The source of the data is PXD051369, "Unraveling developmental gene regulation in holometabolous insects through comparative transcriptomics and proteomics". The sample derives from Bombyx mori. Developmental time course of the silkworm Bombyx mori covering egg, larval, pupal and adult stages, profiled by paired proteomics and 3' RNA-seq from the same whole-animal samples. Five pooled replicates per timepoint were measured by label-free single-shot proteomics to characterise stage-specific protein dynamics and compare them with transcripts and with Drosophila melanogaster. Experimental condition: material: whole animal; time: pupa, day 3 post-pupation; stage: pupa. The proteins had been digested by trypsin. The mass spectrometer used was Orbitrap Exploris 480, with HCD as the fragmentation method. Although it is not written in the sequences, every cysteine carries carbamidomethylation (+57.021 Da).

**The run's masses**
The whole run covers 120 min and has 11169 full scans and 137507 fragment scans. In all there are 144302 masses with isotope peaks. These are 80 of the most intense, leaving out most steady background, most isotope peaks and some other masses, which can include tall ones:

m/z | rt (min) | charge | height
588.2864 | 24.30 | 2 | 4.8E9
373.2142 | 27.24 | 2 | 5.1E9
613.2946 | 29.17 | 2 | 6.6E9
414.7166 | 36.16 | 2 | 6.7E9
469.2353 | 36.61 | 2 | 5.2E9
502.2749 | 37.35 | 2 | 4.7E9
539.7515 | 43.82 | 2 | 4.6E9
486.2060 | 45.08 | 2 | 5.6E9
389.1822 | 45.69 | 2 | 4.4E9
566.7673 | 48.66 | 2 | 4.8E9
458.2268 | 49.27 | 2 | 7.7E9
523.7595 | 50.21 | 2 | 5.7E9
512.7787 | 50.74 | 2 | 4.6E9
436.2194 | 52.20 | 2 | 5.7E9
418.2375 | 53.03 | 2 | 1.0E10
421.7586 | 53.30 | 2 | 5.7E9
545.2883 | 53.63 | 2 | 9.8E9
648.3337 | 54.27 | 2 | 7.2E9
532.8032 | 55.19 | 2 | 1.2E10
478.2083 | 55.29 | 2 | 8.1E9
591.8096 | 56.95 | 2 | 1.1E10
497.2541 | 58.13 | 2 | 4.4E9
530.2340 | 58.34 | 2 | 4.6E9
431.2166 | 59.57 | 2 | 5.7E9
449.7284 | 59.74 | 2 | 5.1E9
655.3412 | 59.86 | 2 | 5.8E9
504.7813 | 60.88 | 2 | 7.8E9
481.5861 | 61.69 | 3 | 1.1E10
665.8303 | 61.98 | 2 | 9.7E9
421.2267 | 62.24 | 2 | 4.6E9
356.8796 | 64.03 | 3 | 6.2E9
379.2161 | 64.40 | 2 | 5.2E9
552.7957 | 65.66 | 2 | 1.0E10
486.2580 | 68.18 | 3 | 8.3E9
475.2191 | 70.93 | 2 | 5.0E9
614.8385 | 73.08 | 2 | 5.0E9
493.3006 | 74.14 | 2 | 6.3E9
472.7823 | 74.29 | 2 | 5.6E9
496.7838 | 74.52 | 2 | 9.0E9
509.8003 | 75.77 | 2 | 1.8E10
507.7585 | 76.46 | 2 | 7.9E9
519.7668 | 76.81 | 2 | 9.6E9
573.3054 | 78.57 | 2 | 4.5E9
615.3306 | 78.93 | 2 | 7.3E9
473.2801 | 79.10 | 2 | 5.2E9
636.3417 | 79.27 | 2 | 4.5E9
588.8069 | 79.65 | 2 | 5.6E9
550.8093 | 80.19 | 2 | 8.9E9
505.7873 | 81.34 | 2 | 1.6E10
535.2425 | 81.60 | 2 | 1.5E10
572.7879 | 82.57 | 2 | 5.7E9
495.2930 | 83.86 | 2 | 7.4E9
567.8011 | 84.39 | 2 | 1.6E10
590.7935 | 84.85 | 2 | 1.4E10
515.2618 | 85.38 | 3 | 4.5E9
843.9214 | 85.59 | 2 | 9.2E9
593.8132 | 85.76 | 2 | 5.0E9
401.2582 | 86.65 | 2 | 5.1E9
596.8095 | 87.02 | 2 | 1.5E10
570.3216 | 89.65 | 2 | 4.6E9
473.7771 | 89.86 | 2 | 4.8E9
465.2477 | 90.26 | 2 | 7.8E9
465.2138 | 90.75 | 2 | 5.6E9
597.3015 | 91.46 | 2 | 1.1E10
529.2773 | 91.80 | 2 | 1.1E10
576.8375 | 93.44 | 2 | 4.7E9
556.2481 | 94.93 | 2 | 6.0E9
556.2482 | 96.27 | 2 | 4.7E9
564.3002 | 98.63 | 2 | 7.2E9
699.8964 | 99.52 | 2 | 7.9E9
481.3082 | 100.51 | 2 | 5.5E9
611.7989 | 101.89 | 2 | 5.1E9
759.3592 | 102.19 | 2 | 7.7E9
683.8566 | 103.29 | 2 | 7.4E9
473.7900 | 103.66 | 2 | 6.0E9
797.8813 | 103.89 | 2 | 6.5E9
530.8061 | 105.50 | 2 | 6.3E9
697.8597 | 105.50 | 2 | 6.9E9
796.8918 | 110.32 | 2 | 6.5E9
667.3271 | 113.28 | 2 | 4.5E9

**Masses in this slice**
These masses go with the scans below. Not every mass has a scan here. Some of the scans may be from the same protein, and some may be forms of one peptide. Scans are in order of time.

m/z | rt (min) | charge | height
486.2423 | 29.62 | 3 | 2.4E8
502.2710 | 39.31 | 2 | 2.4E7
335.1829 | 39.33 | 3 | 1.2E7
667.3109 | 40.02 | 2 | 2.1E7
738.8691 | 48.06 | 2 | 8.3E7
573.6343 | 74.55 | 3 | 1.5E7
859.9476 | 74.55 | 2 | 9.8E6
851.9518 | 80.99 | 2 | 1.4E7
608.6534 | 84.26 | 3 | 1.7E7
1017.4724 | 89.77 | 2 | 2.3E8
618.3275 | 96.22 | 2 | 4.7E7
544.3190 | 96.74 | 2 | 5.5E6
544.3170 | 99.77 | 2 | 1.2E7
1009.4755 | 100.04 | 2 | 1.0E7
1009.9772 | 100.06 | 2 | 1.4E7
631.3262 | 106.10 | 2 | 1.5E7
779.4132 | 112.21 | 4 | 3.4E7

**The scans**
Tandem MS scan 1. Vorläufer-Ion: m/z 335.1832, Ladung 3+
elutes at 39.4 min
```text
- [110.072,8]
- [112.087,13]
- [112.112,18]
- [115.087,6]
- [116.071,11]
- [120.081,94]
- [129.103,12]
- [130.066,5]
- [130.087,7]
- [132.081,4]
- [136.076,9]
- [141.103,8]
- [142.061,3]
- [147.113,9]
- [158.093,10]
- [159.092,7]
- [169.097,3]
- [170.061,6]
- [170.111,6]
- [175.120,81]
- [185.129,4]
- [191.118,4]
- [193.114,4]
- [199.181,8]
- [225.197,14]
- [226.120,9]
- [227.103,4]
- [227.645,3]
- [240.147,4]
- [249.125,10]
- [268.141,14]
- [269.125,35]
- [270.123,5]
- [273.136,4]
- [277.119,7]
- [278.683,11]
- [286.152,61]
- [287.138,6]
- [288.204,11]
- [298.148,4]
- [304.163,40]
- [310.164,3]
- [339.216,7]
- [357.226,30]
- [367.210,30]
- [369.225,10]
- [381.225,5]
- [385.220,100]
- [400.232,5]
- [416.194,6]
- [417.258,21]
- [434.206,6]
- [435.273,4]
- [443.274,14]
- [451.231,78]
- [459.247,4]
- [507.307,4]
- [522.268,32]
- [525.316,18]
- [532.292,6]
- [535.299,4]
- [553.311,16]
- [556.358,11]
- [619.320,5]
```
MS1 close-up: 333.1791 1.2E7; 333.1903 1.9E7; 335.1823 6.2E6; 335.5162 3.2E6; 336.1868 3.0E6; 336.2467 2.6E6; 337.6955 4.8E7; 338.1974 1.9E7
Candidate: ERVPAFER
Confidence: 99%
Ions assigned: 112.087 -> imm. R-NH3, 120.081 -> imm. F, 141.103 -> int. PA-CO, 158.093 -> y1-NH3+, 169.097 -> int. PA, 175.120 -> y1+, 193.114 -> b3++, 226.120 -> y3++, 249.125 -> int. FE-CO, 268.141 -> b2-H2O+, 269.125 -> b2-NH3+, 277.119 -> int. FE, 286.152 -> b2+, 287.138 -> y2-NH3+, 304.163 -> y2+, 310.164 -> y5++, 357.226 -> a3+, 367.210 -> b3-H2O+, 385.220 -> b3+, 434.206 -> y3-NH3+, 451.231 -> y3+, 522.268 -> y4+, 525.316 -> a5+, 535.299 -> b5-H2O+, 553.311 -> b5+, 619.320 -> y5+

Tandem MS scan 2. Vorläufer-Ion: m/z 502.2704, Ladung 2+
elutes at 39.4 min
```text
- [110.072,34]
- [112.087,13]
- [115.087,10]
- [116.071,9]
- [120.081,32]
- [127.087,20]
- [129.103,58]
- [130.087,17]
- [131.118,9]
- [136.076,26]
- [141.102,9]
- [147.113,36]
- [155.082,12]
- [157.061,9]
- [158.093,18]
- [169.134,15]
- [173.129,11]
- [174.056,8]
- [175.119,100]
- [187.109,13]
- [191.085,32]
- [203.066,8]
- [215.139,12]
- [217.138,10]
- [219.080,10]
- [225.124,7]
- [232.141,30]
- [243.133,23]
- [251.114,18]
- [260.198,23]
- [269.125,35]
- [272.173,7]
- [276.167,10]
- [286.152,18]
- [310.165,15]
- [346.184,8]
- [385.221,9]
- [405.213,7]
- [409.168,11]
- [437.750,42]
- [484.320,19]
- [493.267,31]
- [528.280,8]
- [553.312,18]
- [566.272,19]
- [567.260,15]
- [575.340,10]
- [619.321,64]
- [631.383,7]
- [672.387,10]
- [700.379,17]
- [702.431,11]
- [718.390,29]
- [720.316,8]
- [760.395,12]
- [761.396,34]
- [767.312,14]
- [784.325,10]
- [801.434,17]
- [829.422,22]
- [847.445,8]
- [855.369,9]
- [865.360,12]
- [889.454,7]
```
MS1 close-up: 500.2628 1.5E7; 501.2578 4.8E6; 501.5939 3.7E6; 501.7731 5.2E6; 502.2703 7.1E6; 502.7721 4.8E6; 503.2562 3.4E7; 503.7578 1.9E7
Same neutral mass as scan 1, at another charge and at about the same time. The peaks in common include scan 1's b2+, b3+, b5+, y1+, y5+ and y5++.
Candidate: ERVPAFER
Confidence: 99%
Ions assigned: 112.087 -> imm. R-NH3, 120.081 -> imm. F, 158.093 -> y1-NH3+, 175.119 -> y1+, 269.125 -> b2-NH3+, 286.152 -> b2+, 310.165 -> y5++, 385.221 -> b3+, 437.750 -> y7++, 493.267 -> precursor-H2O++, 553.312 -> b5+, 619.321 -> y5+, 672.387 -> a6+, 700.379 -> b6+, 718.390 -> y6+, 829.422 -> b7+

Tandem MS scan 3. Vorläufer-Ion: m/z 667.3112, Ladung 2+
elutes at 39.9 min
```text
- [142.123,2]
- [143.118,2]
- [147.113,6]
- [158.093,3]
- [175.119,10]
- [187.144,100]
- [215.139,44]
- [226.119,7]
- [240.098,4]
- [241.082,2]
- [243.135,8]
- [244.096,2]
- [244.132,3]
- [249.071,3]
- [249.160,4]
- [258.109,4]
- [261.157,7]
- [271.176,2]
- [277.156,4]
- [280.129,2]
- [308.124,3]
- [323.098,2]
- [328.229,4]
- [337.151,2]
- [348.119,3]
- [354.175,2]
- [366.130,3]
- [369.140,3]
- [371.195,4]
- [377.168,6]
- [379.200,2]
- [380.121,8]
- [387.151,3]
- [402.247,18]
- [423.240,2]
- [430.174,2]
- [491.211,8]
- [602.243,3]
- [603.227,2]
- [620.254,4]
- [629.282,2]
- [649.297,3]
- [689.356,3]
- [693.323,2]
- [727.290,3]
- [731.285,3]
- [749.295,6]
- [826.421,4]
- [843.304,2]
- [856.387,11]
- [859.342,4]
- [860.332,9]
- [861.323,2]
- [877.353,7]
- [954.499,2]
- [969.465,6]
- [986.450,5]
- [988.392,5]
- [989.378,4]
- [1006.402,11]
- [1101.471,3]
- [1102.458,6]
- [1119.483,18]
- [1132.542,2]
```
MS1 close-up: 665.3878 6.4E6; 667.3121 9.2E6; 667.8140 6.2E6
Candidate: TILEQEENKDD
Confidence: 99%
Ions assigned: 187.144 -> a2+, 215.139 -> b2+, 240.098 -> int. EQ-H2O, 243.135 -> int. LE, 244.096 -> int. EN, 244.132 -> int. KD, 249.071 -> y2+, 258.109 -> int. EQ, 369.140 -> int. EQE-H2O, 371.195 -> int. LEQ, 377.168 -> y3+, 387.151 -> int. EQE, 430.174 -> y7-H2O++, 491.211 -> y4+, 602.243 -> y5-H2O+, 603.227 -> y5-NH3+, 620.254 -> y5+, 731.285 -> y6-H2O+, 749.295 -> y6+, 859.342 -> y7-H2O+, 860.332 -> y7-NH3+, 877.353 -> y7+, 988.392 -> y8-H2O+, 989.378 -> y8-NH3+, 1006.402 -> y8+, 1101.471 -> y9-H2O+, 1102.458 -> y9-NH3+, 1119.483 -> y9+

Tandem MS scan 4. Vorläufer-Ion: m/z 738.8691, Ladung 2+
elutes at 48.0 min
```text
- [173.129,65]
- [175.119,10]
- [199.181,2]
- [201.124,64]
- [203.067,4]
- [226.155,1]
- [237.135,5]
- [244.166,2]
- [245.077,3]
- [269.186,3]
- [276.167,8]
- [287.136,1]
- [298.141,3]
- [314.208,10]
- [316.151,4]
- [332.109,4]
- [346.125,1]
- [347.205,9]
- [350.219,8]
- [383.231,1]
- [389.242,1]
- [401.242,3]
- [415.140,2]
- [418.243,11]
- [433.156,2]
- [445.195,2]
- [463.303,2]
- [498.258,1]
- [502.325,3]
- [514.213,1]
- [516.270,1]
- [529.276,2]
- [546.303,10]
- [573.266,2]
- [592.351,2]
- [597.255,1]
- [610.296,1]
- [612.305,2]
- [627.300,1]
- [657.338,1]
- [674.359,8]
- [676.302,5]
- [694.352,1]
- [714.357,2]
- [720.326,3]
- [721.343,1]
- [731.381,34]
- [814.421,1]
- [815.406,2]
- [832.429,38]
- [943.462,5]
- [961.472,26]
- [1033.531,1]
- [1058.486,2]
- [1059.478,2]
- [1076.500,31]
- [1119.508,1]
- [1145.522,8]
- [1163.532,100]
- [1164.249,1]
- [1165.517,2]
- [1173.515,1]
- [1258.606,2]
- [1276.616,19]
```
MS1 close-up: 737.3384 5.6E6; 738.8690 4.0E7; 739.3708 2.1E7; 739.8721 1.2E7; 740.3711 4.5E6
Candidate: SLISDETGQQAATR
Confidence: 99%
Ions assigned: 173.129 -> a2+, 175.119 -> y1+, 201.124 -> b2+, 203.067 -> int. SD, 245.077 -> int. DE, 276.167 -> y2+, 287.136 -> int. TGQ, 298.141 -> int. ISD-H2O, 314.208 -> b3+, 316.151 -> int. ISD, 332.109 -> int. SDE, 346.125 -> int. DET, 347.205 -> y3+, 383.231 -> b4-H2O+, 401.242 -> b4+, 418.243 -> y4+, 433.156 -> int. SDET, 445.195 -> int. ISDE, 498.258 -> b5-H2O+, 516.270 -> b5+, 529.276 -> y5-NH3+, 546.303 -> y5+, 573.266 -> y11-H2O++, 627.300 -> b6-H2O+, 657.338 -> y6-NH3+, 674.359 -> y6+, 714.357 -> y7-NH3+, 731.381 -> y7+, 814.421 -> y8-H2O+, 815.406 -> y8-NH3+, 832.429 -> y8+, 943.462 -> y9-H2O+, 961.472 -> y9+, 1058.486 -> y10-H2O+, 1076.500 -> y10+, 1145.522 -> y11-H2O+, 1163.532 -> y11+, 1258.606 -> y12-H2O+, 1276.616 -> y12+

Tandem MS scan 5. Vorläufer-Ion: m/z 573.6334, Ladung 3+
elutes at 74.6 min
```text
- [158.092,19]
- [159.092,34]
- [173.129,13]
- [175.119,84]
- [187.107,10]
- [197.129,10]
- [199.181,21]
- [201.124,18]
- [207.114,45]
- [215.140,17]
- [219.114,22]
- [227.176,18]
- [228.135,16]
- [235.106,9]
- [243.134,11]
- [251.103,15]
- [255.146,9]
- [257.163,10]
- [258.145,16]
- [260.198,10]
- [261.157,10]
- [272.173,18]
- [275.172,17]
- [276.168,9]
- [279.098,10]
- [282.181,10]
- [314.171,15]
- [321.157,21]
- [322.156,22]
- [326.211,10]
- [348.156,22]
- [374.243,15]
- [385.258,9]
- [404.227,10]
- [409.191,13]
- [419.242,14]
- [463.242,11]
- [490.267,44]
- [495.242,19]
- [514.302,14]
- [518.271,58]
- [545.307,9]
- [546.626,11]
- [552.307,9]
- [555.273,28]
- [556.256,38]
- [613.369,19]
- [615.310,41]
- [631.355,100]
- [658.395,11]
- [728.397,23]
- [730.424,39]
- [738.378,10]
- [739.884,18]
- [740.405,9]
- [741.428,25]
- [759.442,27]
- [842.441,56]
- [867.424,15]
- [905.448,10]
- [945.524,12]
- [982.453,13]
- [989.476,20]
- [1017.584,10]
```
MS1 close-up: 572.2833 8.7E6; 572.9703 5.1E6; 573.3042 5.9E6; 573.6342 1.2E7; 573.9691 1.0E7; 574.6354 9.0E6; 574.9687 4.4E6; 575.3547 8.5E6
Candidate: TRLEDLNM(+15.99)VLNQTR
Confidence: 99%
Ions assigned: 158.092 -> y1-NH3+, 175.119 -> y1+, 276.168 -> y2+, 404.227 -> y3+, 495.242 -> b8++, 518.271 -> y4+, 552.307 -> precursor-CH4SO+++, 615.310 -> b5+, 631.355 -> y5+, 728.397 -> b6+, 730.424 -> y6+, 842.441 -> b7+, 989.476 -> b8+

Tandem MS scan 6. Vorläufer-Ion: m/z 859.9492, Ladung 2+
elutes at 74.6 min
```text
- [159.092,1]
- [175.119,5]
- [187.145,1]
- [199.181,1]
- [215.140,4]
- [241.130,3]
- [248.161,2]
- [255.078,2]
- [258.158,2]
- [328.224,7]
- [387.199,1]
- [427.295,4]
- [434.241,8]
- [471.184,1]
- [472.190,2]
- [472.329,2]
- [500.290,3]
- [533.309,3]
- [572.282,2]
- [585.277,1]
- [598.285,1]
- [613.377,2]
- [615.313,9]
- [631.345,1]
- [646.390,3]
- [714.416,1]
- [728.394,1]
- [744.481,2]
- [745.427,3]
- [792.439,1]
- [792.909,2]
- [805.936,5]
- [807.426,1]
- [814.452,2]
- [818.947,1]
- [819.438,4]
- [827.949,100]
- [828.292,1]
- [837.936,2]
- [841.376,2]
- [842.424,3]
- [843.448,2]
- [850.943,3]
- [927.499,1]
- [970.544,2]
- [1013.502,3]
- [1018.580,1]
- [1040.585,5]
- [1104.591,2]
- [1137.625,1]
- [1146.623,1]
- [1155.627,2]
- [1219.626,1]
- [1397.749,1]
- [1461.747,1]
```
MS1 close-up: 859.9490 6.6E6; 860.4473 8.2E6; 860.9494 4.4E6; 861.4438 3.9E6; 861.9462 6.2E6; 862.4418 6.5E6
Same neutral mass as scan 5, at another charge and at about the same time. Recurring here: that scan's b5+, b6+, b7+, y1+ and y5+.
Candidate: TRLEDLNM(+15.99)VLNQTR
Confidence: 99%
Ions assigned: 175.119 -> y1+, 241.130 -> b2-NH3+, 258.158 -> b2+, 387.199 -> y3-NH3+, 500.290 -> b4+, 598.285 -> b5-NH3+, 615.313 -> b5+, 631.345 -> y5+, 728.394 -> b6+, 814.452 -> a7+, 827.949 -> precursor-CH4SO++, 842.424 -> b7+, 850.943 -> precursor-H2O++, 1040.585 -> y9-CH4SO+, 1104.591 -> y9+, 1155.627 -> y10-CH4SO+, 1219.626 -> y10+, 1397.749 -> y12-CH4SO+, 1461.747 -> y12+

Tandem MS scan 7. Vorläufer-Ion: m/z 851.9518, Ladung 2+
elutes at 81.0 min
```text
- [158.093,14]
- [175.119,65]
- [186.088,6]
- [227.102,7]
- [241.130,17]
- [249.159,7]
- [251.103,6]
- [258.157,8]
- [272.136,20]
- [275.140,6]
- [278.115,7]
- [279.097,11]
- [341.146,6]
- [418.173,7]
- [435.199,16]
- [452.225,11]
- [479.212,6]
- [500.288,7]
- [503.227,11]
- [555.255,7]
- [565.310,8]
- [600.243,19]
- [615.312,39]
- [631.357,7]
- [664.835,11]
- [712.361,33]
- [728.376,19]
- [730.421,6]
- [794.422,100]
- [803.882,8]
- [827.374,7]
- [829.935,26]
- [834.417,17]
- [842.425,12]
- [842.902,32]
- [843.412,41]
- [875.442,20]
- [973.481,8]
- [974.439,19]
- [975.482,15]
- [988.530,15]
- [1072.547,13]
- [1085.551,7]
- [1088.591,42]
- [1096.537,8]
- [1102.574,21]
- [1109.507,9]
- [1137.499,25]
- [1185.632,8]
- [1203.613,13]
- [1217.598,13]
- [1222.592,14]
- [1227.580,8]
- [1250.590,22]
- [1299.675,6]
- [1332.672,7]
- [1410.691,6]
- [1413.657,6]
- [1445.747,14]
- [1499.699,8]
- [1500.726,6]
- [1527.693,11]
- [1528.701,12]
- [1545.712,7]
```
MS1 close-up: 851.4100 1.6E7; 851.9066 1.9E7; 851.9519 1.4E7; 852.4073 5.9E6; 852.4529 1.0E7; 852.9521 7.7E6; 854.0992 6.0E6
Relative to scan 5, the neutral mass is about 15.99 Da lighter. Recurring here: scan 5's b5+, y1+, y5+ and y6+. Moved by the same mass: scan 5's b8+ to 973.481.
Candidate: TRLEDLNMVLNQTR
Confidence: 99%
Ions assigned: 158.093 -> y1-NH3+, 175.119 -> y1+, 241.130 -> b2-NH3+, 258.157 -> b2+, 500.288 -> b4+, 615.312 -> b5+, 631.357 -> y5+, 730.421 -> y6+, 973.481 -> b8+, 1072.547 -> b9+, 1088.591 -> y9+, 1185.632 -> b10+, 1203.613 -> y10+, 1299.675 -> b11+, 1332.672 -> y11+, 1445.747 -> y12+

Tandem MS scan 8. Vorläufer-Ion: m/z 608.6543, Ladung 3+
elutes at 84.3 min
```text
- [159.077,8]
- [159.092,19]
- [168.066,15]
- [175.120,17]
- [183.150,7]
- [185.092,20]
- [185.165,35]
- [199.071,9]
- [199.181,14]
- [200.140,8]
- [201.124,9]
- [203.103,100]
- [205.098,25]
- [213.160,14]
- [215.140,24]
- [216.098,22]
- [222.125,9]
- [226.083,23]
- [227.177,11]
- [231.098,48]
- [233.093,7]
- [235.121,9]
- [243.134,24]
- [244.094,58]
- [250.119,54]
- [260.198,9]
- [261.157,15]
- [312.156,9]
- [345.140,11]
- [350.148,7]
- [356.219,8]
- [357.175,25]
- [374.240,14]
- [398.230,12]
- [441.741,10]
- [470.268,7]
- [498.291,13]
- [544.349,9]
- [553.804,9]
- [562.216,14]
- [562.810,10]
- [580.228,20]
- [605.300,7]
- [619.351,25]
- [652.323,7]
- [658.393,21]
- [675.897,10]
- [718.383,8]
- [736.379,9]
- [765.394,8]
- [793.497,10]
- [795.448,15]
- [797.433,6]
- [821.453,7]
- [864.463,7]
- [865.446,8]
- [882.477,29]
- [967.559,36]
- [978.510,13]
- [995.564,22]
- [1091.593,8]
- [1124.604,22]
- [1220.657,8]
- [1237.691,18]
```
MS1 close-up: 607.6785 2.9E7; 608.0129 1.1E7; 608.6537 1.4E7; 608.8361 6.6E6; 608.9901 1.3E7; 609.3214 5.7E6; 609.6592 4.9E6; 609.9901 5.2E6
Candidate: TENEILELSHNAVNLK
Confidence: 99%
Ions assigned: 203.103 -> a2+, 231.098 -> b2+, 260.198 -> y2+, 345.140 -> b3+, 356.219 -> int. EIL, 357.175 -> int. NEI, 374.240 -> y3+, 398.230 -> y7++, 441.741 -> y8++, 498.291 -> y9++, 544.349 -> y5+, 553.804 -> y10-H2O++, 562.810 -> y10++, 619.351 -> y11++, 658.393 -> y6+, 675.897 -> y12++, 795.448 -> y7+, 797.433 -> y14++, 864.463 -> y8-H2O+, 865.446 -> y8-NH3+, 882.477 -> y8+, 995.564 -> y9+, 1124.604 -> y10+, 1220.657 -> y11-NH3+, 1237.691 -> y11+

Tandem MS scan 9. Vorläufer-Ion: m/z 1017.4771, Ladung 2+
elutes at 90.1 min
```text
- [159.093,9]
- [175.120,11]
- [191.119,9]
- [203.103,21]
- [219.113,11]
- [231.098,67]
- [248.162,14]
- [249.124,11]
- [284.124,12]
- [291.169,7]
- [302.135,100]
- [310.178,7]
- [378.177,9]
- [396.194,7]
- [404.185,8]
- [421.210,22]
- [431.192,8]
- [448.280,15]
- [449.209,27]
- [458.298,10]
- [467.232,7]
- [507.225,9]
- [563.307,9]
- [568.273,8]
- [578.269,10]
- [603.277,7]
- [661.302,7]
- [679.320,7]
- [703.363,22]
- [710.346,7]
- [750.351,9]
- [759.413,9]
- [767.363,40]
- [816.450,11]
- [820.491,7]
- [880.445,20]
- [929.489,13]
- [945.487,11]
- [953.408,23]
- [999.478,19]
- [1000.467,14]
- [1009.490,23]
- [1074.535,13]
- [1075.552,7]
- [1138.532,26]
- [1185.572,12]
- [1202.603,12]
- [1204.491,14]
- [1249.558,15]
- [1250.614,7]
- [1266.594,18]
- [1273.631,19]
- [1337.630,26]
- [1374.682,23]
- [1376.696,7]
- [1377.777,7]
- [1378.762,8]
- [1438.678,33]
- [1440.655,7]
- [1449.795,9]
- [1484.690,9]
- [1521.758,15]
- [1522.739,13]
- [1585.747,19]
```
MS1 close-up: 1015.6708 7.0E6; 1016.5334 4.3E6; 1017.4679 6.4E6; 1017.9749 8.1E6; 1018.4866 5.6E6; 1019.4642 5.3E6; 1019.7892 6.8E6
Candidate: TEAFFTAQEEIGM(+15.99)DSLTK
Confidence: 99%
Ions assigned: 191.119 -> int. AF-CO, 203.103 -> a2+, 219.113 -> int. AF, 231.098 -> b2+, 248.162 -> y2+, 249.124 -> int. FT, 284.124 -> b3-H2O+, 302.135 -> b3+, 396.194 -> int. FFT, 421.210 -> a4+, 431.192 -> b4-H2O+, 448.280 -> y4+, 449.209 -> b4+, 467.232 -> int. AFFT, 563.307 -> y5+, 578.269 -> b5-H2O+, 703.363 -> y7-CH4SO+, 710.346 -> y6+, 750.351 -> b7-H2O+, 767.363 -> y7+, 816.450 -> y8-CH4SO+, 880.445 -> y8+, 945.487 -> y9-CH4SO+, 1009.490 -> y9+, 1074.535 -> y10-CH4SO+, 1138.532 -> y10+, 1266.594 -> y11+, 1273.631 -> y12-CH4SO+, 1337.630 -> y12+, 1374.682 -> y13-CH4SO+, 1438.678 -> y13+, 1521.758 -> y14-CH4SO+, 1585.747 -> y14+

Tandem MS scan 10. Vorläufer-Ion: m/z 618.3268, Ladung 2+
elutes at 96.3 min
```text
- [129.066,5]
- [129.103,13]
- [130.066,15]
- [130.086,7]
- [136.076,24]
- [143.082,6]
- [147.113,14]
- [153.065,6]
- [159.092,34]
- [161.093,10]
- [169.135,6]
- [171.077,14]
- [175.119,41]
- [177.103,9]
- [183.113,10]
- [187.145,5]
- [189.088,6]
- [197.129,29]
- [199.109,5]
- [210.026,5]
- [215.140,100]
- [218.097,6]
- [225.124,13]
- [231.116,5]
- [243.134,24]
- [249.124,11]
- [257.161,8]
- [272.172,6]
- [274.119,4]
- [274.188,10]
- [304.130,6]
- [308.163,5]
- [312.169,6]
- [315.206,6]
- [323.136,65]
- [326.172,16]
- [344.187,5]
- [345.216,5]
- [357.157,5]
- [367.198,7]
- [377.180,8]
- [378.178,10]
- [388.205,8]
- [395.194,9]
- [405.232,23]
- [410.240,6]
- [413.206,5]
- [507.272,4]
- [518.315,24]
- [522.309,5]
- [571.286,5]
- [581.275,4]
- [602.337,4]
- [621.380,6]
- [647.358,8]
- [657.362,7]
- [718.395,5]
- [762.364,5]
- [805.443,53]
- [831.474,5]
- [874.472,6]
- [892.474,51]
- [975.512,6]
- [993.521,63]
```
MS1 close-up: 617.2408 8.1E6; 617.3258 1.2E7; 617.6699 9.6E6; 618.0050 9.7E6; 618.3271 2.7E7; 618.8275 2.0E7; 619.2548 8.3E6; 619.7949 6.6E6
Candidate: ELTSWTIMVR
Confidence: 99%
Ions assigned: 159.092 -> imm. W, 161.093 -> int. TS-CO, 171.077 -> int. TS-H2O, 175.119 -> y1+, 189.088 -> int. TS, 215.140 -> a2+, 225.124 -> b2-H2O+, 231.116 -> int. MV, 243.134 -> b2+, 257.161 -> y2-NH3+, 274.119 -> int. SW, 274.188 -> y2+, 326.172 -> b3-H2O+, 344.187 -> b3+, 388.205 -> y3-NH3+, 405.232 -> y3+, 413.206 -> b4-H2O+, 518.315 -> y4+, 602.337 -> y5-NH3+, 805.443 -> y6+, 874.472 -> y7-H2O+, 892.474 -> y7+, 975.512 -> y8-H2O+, 993.521 -> y8+

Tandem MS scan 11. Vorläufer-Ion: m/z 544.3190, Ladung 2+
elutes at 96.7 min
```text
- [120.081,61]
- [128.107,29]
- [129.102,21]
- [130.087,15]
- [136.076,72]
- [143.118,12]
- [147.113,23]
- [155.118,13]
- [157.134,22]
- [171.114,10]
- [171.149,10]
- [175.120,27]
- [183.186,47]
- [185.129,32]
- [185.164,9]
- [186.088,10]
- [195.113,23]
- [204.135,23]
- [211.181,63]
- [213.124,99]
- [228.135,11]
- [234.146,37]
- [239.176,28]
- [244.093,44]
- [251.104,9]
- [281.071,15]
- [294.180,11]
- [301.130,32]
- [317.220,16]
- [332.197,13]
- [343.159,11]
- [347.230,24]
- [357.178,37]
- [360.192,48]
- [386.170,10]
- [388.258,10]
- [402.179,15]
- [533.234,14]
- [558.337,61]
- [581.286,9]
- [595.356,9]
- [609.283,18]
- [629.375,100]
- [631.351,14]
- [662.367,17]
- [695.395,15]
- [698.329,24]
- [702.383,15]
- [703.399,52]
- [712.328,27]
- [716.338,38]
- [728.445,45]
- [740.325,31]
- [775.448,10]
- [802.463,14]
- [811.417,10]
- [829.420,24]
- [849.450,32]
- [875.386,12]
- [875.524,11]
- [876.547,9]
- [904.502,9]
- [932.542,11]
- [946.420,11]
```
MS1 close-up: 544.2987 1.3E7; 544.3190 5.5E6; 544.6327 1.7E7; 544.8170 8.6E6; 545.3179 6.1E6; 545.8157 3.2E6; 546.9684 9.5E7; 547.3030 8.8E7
Candidate: (+42.01)-LGFVAGVVQR
Confidence: 85%
Ions assigned: 120.081 -> imm. F, 128.107 -> a1+, 175.120 -> y1+, 185.129 -> a2+, 195.113 -> b2-H2O+, 213.124 -> b2+, 228.135 -> int. VAG, 332.197 -> a3+, 360.192 -> b3+, 558.337 -> y5+, 629.375 -> y6+, 728.445 -> y7+, 932.542 -> y9+

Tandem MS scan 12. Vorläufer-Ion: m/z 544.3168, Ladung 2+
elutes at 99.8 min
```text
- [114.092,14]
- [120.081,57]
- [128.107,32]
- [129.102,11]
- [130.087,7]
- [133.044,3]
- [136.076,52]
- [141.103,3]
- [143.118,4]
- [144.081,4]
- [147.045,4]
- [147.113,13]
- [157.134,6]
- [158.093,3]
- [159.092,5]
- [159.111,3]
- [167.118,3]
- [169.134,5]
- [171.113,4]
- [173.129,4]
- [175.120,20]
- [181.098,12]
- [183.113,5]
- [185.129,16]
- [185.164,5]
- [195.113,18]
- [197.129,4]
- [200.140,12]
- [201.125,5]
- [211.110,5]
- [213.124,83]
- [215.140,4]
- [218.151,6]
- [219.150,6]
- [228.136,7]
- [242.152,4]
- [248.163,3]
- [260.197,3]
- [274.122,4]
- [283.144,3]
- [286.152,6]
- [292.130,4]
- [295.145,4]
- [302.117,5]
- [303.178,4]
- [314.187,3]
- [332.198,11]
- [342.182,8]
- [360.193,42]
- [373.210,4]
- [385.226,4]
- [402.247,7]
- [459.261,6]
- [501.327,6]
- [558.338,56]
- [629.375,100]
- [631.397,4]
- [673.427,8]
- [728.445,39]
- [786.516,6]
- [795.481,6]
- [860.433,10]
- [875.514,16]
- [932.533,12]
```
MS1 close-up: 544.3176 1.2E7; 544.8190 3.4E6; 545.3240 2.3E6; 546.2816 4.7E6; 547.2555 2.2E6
The same precursor as scan 11, but 3 min later. Recurring here: that scan's b2+, b3+, y1+, y5+, y6+, y7+ and y9+.
Candidate: (+42.01)-LGFVAGVVQR
Confidence: 85%
Ions assigned: 120.081 -> imm. F, 128.107 -> a1+, 143.118 -> int. VA-CO, 158.093 -> y1-NH3+, 171.113 -> int. VA, 175.120 -> y1+, 185.129 -> a2+, 195.113 -> b2-H2O+, 200.140 -> int. VQ-CO, 213.124 -> b2+, 228.136 -> int. VQ, 286.152 -> y2-NH3+, 303.178 -> y2+, 332.198 -> a3+, 342.182 -> b3-H2O+, 360.193 -> b3+, 402.247 -> y3+, 459.261 -> b4+, 558.338 -> y5+, 629.375 -> y6+, 728.445 -> y7+, 875.514 -> y8+, 932.533 -> y9+

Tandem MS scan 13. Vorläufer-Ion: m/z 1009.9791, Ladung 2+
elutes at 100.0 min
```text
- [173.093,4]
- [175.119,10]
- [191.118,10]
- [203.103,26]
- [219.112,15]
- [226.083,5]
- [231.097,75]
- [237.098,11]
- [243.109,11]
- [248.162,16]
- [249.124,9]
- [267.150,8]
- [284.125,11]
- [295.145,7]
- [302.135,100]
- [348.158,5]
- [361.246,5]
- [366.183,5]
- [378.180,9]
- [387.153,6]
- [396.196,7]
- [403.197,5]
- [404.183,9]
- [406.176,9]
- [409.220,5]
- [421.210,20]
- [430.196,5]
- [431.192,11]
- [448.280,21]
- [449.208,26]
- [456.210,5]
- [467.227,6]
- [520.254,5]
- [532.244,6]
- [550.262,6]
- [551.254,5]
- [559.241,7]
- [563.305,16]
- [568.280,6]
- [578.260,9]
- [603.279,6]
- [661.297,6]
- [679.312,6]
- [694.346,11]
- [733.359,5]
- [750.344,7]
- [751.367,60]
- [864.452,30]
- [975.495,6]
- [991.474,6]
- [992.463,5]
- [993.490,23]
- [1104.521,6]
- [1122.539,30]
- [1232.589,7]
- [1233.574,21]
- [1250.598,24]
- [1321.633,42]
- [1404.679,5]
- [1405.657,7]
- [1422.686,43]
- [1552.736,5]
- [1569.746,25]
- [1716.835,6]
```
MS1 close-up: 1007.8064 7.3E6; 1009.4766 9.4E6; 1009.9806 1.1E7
Candidate: TEAFFTAQEEIGMDSLTK with an M+1 precursor
Confidence: 99%
Ions assigned: 173.093 -> int. TA, 191.118 -> int. AF-CO, 203.103 -> a2+, 219.112 -> int. AF, 231.097 -> b2+, 248.162 -> y2+, 249.124 -> int. FT, 267.150 -> int. FF-CO, 284.125 -> b3-H2O+, 295.145 -> int. FF, 302.135 -> b3+, 348.158 -> int. EAF, 361.246 -> y3+, 366.183 -> int. AFF, 378.180 -> int. FFT-H2O, 387.153 -> int. QEE, 396.196 -> int. FFT, 421.210 -> a4+, 430.196 -> int. TAQE, 431.192 -> b4-H2O+, 448.280 -> y4+, 449.208 -> b4+, 467.227 -> int. AFFT, 563.305 -> y5+, 578.260 -> b5-H2O+, 679.312 -> b6-H2O+, 694.346 -> y6+, 733.359 -> y7-H2O+, 750.344 -> b7-H2O+, 751.367 -> y7+, 864.452 -> y8+, 993.490 -> y9+, 1104.521 -> y10-H2O+, 1122.539 -> y10+, 1232.589 -> y11-H2O+, 1233.574 -> y11-NH3+, 1250.598 -> y11+, 1321.633 -> y12+, 1404.679 -> y13-H2O+, 1405.657 -> y13-NH3+, 1422.686 -> y13+, 1552.736 -> y14-NH3+, 1569.746 -> y14+, 1716.835 -> y15+

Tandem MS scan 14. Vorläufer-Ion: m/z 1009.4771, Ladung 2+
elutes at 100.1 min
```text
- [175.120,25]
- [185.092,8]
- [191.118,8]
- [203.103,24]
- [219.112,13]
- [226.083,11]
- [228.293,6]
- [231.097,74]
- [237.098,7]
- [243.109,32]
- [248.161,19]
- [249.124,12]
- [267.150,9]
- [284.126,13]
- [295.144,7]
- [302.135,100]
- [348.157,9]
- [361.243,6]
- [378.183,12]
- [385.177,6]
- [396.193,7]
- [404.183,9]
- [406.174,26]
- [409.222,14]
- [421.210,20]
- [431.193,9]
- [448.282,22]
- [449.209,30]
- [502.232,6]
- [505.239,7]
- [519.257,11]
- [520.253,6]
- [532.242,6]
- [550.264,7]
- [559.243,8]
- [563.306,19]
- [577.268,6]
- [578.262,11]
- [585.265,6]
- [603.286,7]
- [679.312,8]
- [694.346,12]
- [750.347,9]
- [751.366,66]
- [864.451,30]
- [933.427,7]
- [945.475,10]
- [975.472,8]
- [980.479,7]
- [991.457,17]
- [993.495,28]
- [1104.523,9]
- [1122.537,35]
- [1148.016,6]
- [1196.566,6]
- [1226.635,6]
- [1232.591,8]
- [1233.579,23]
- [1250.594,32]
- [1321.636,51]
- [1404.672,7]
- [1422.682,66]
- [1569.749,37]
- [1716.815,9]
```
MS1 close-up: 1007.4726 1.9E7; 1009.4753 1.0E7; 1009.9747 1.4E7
Compared with scan 9, the neutral mass is about 16.00 Da lighter. Recurring here: scan 9's b2+, b3+, b4+, y2+, y4+ and y5+. Moved by the same mass: scan 9's y6+ to 694.346, y7+ to 751.366, y8+ to 864.451, y9+ to 993.495, y10+ to 1122.537.
Candidate: TEAFFTAQEEIGMDSLTK
Confidence: 99%
Ions assigned: 191.118 -> int. AF-CO, 203.103 -> a2+, 219.112 -> int. AF, 231.097 -> b2+, 248.161 -> y2+, 249.124 -> int. FT, 267.150 -> int. FF-CO, 284.126 -> b3-H2O+, 295.144 -> int. FF, 302.135 -> b3+, 348.157 -> int. EAF, 361.243 -> y3+, 378.183 -> int. FFT-H2O, 396.193 -> int. FFT, 421.210 -> a4+, 431.193 -> b4-H2O+, 448.282 -> y4+, 449.209 -> b4+, 563.306 -> y5+, 578.262 -> b5-H2O+, 679.312 -> b6-H2O+, 694.346 -> y6+, 750.347 -> b7-H2O+, 751.366 -> y7+, 864.451 -> y8+, 993.495 -> y9+, 1104.523 -> y10-H2O+, 1122.537 -> y10+, 1232.591 -> y11-H2O+, 1233.579 -> y11-NH3+, 1250.594 -> y11+, 1321.636 -> y12+, 1404.672 -> y13-H2O+, 1422.682 -> y13+, 1569.749 -> y14+, 1716.815 -> y15+

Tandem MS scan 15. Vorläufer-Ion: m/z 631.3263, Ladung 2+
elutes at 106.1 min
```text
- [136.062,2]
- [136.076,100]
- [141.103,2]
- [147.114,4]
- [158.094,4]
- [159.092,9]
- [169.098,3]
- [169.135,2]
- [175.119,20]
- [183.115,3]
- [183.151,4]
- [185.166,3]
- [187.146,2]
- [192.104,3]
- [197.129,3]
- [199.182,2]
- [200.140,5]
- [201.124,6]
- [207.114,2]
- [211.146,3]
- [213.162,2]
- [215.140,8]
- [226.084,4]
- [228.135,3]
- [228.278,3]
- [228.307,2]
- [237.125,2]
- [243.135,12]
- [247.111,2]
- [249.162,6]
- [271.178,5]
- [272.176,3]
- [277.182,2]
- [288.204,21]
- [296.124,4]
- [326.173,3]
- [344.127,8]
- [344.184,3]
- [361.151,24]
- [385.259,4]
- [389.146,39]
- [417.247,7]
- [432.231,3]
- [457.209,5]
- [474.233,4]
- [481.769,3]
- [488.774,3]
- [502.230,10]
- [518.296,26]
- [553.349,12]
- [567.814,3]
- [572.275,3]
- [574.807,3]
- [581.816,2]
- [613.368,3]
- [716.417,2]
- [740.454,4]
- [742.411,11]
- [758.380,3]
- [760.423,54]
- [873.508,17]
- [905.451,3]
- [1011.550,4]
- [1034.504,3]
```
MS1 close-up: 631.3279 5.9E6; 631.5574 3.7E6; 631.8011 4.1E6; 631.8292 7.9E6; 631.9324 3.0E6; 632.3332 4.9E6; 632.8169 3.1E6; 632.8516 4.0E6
Candidate: (-17.03)-QNYLELTELR
Confidence: 99%
Ions assigned: 136.076 -> imm. Y, 158.094 -> y1-NH3+, 175.119 -> y1+, 187.146 -> int. LT-CO, 197.129 -> int. LT-H2O, 215.140 -> int. LT, 226.084 -> b2+, 243.135 -> int. LE, 271.178 -> y2-NH3+, 288.204 -> y2+, 326.173 -> int. ELT-H2O, 344.184 -> int. ELT, 361.151 -> a3+, 389.146 -> b3+, 417.247 -> y3+, 474.233 -> a4+, 502.230 -> b4+, 518.296 -> y4+, 613.368 -> y5-H2O+, 742.411 -> y6-H2O+, 760.423 -> y6+, 873.508 -> y7+

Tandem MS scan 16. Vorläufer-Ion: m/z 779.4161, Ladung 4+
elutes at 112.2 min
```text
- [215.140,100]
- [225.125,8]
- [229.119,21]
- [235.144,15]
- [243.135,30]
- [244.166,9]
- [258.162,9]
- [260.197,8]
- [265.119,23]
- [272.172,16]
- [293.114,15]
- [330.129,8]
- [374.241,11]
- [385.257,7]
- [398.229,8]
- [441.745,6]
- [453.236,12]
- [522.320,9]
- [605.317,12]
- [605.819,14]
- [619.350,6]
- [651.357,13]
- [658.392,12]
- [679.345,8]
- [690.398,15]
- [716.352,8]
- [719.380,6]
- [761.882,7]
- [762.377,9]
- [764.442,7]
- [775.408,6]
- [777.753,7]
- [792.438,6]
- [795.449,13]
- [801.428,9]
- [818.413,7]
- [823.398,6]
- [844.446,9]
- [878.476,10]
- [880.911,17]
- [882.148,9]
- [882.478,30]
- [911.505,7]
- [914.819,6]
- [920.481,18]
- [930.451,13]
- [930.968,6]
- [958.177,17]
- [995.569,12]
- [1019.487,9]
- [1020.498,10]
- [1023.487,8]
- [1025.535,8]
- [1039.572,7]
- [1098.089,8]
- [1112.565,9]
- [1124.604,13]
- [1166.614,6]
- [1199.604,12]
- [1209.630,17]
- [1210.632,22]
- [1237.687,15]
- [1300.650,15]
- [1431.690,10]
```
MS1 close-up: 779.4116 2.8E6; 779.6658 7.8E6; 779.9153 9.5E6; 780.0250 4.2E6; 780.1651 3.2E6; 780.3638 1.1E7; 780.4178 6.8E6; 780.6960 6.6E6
Relative to scan 8, the neutral mass is about 1290.69 Da heavier. The peaks in common include that scan's y7+, y7++, y8+, y8++, y9+, y10+, y11+ and y11++.
Candidate: EIIDLEAHLEKTENEILELSHNAVNLK
Confidence: 99%
Ions assigned: 215.140 -> a2+, 225.125 -> b2-H2O+, 229.119 -> int. ID, 243.135 -> b2+, 260.197 -> y2+, 374.241 -> y3+, 398.229 -> y7++, 441.745 -> y8++, 453.236 -> b4-H2O+, 619.350 -> y11++, 651.357 -> y17+++, 658.392 -> y6+, 777.753 -> y20+++, 795.449 -> y7+, 801.428 -> y21+++, 818.413 -> b14++, 844.446 -> y22+++, 882.148 -> y23+++, 882.478 -> y8+, 920.481 -> y24+++, 930.968 -> b16-NH3++, 958.177 -> y25+++, 995.569 -> y9+, 1124.604 -> y10+, 1237.687 -> y11+
Likely also present: YEWVDDVMTCQFLEHLPR/3 at m/z 780.03, with 272.172 -> y2+, 293.114 -> b2+, 385.257 -> y3+, 522.320 -> y4+, 764.442 -> y6+, 1039.572 -> y8+, 1199.604 -> y9+, 1300.650 -> y10+, 1431.690 -> y11+

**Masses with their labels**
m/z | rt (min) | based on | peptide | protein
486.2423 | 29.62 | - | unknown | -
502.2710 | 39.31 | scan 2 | ERVPAFER | V-type proton ATPase subunit a (A0A8R1WN65)
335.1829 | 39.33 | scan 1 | ERVPAFER | V-type proton ATPase subunit a (A0A8R1WN65)
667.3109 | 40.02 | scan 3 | TILEQEENKDD | V-type proton ATPase subunit a (A0A8R1WN65)
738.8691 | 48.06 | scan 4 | SLISDETGQQAATR | V-type proton ATPase subunit a (A0A8R1WN65)
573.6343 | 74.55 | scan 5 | TRLEDLNM(+15.99)VLNQTR | V-type proton ATPase subunit a (A0A8R1WN65)
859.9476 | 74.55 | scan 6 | TRLEDLNM(+15.99)VLNQTR | V-type proton ATPase subunit a (A0A8R1WN65)
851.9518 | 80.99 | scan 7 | TRLEDLNMVLNQTR | V-type proton ATPase subunit a (A0A8R1WN65)
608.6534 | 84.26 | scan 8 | TENEILELSHNAVNLK | V-type proton ATPase subunit a (A0A8R1WN65)
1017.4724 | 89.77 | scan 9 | TEAFFTAQEEIGM(+15.99)DSLTK | V-type proton ATPase subunit a (A0A8R1WN65)
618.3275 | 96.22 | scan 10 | ELTSWTIMVR | V-type proton ATPase subunit a (A0A8R1WN65)
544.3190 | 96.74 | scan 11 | (+42.01)-LGFVAGVVQR | V-type proton ATPase subunit a (A0A8R1WN65)
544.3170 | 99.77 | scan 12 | (+42.01)-LGFVAGVVQR | V-type proton ATPase subunit a (A0A8R1WN65)
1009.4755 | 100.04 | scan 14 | TEAFFTAQEEIGMDSLTK | V-type proton ATPase subunit a (A0A8R1WN65)
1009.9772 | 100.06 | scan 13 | TEAFFTAQEEIGMDSLTK with an M+1 precursor | V-type proton ATPase subunit a (A0A8R1WN65)
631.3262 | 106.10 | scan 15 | (-17.03)-QNYLELTELR | V-type proton ATPase subunit a (A0A8R1WN65)
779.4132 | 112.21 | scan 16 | EIIDLEAHLEKTENEILELSHNAVNLK | V-type proton ATPase subunit a (A0A8R1WN65)

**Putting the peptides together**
- Scans 1, 2, 3, 4, 5, 6, 7, 8, 9, 10, 11, 12, 13, 14, 15 and 16: 10 peptides of V-type proton ATPase subunit a (A0A8R1WN65). These scans cover residues 93-129, 135-166, 169-186, 264-277, 290-299 and 828-838 of its 838 residues.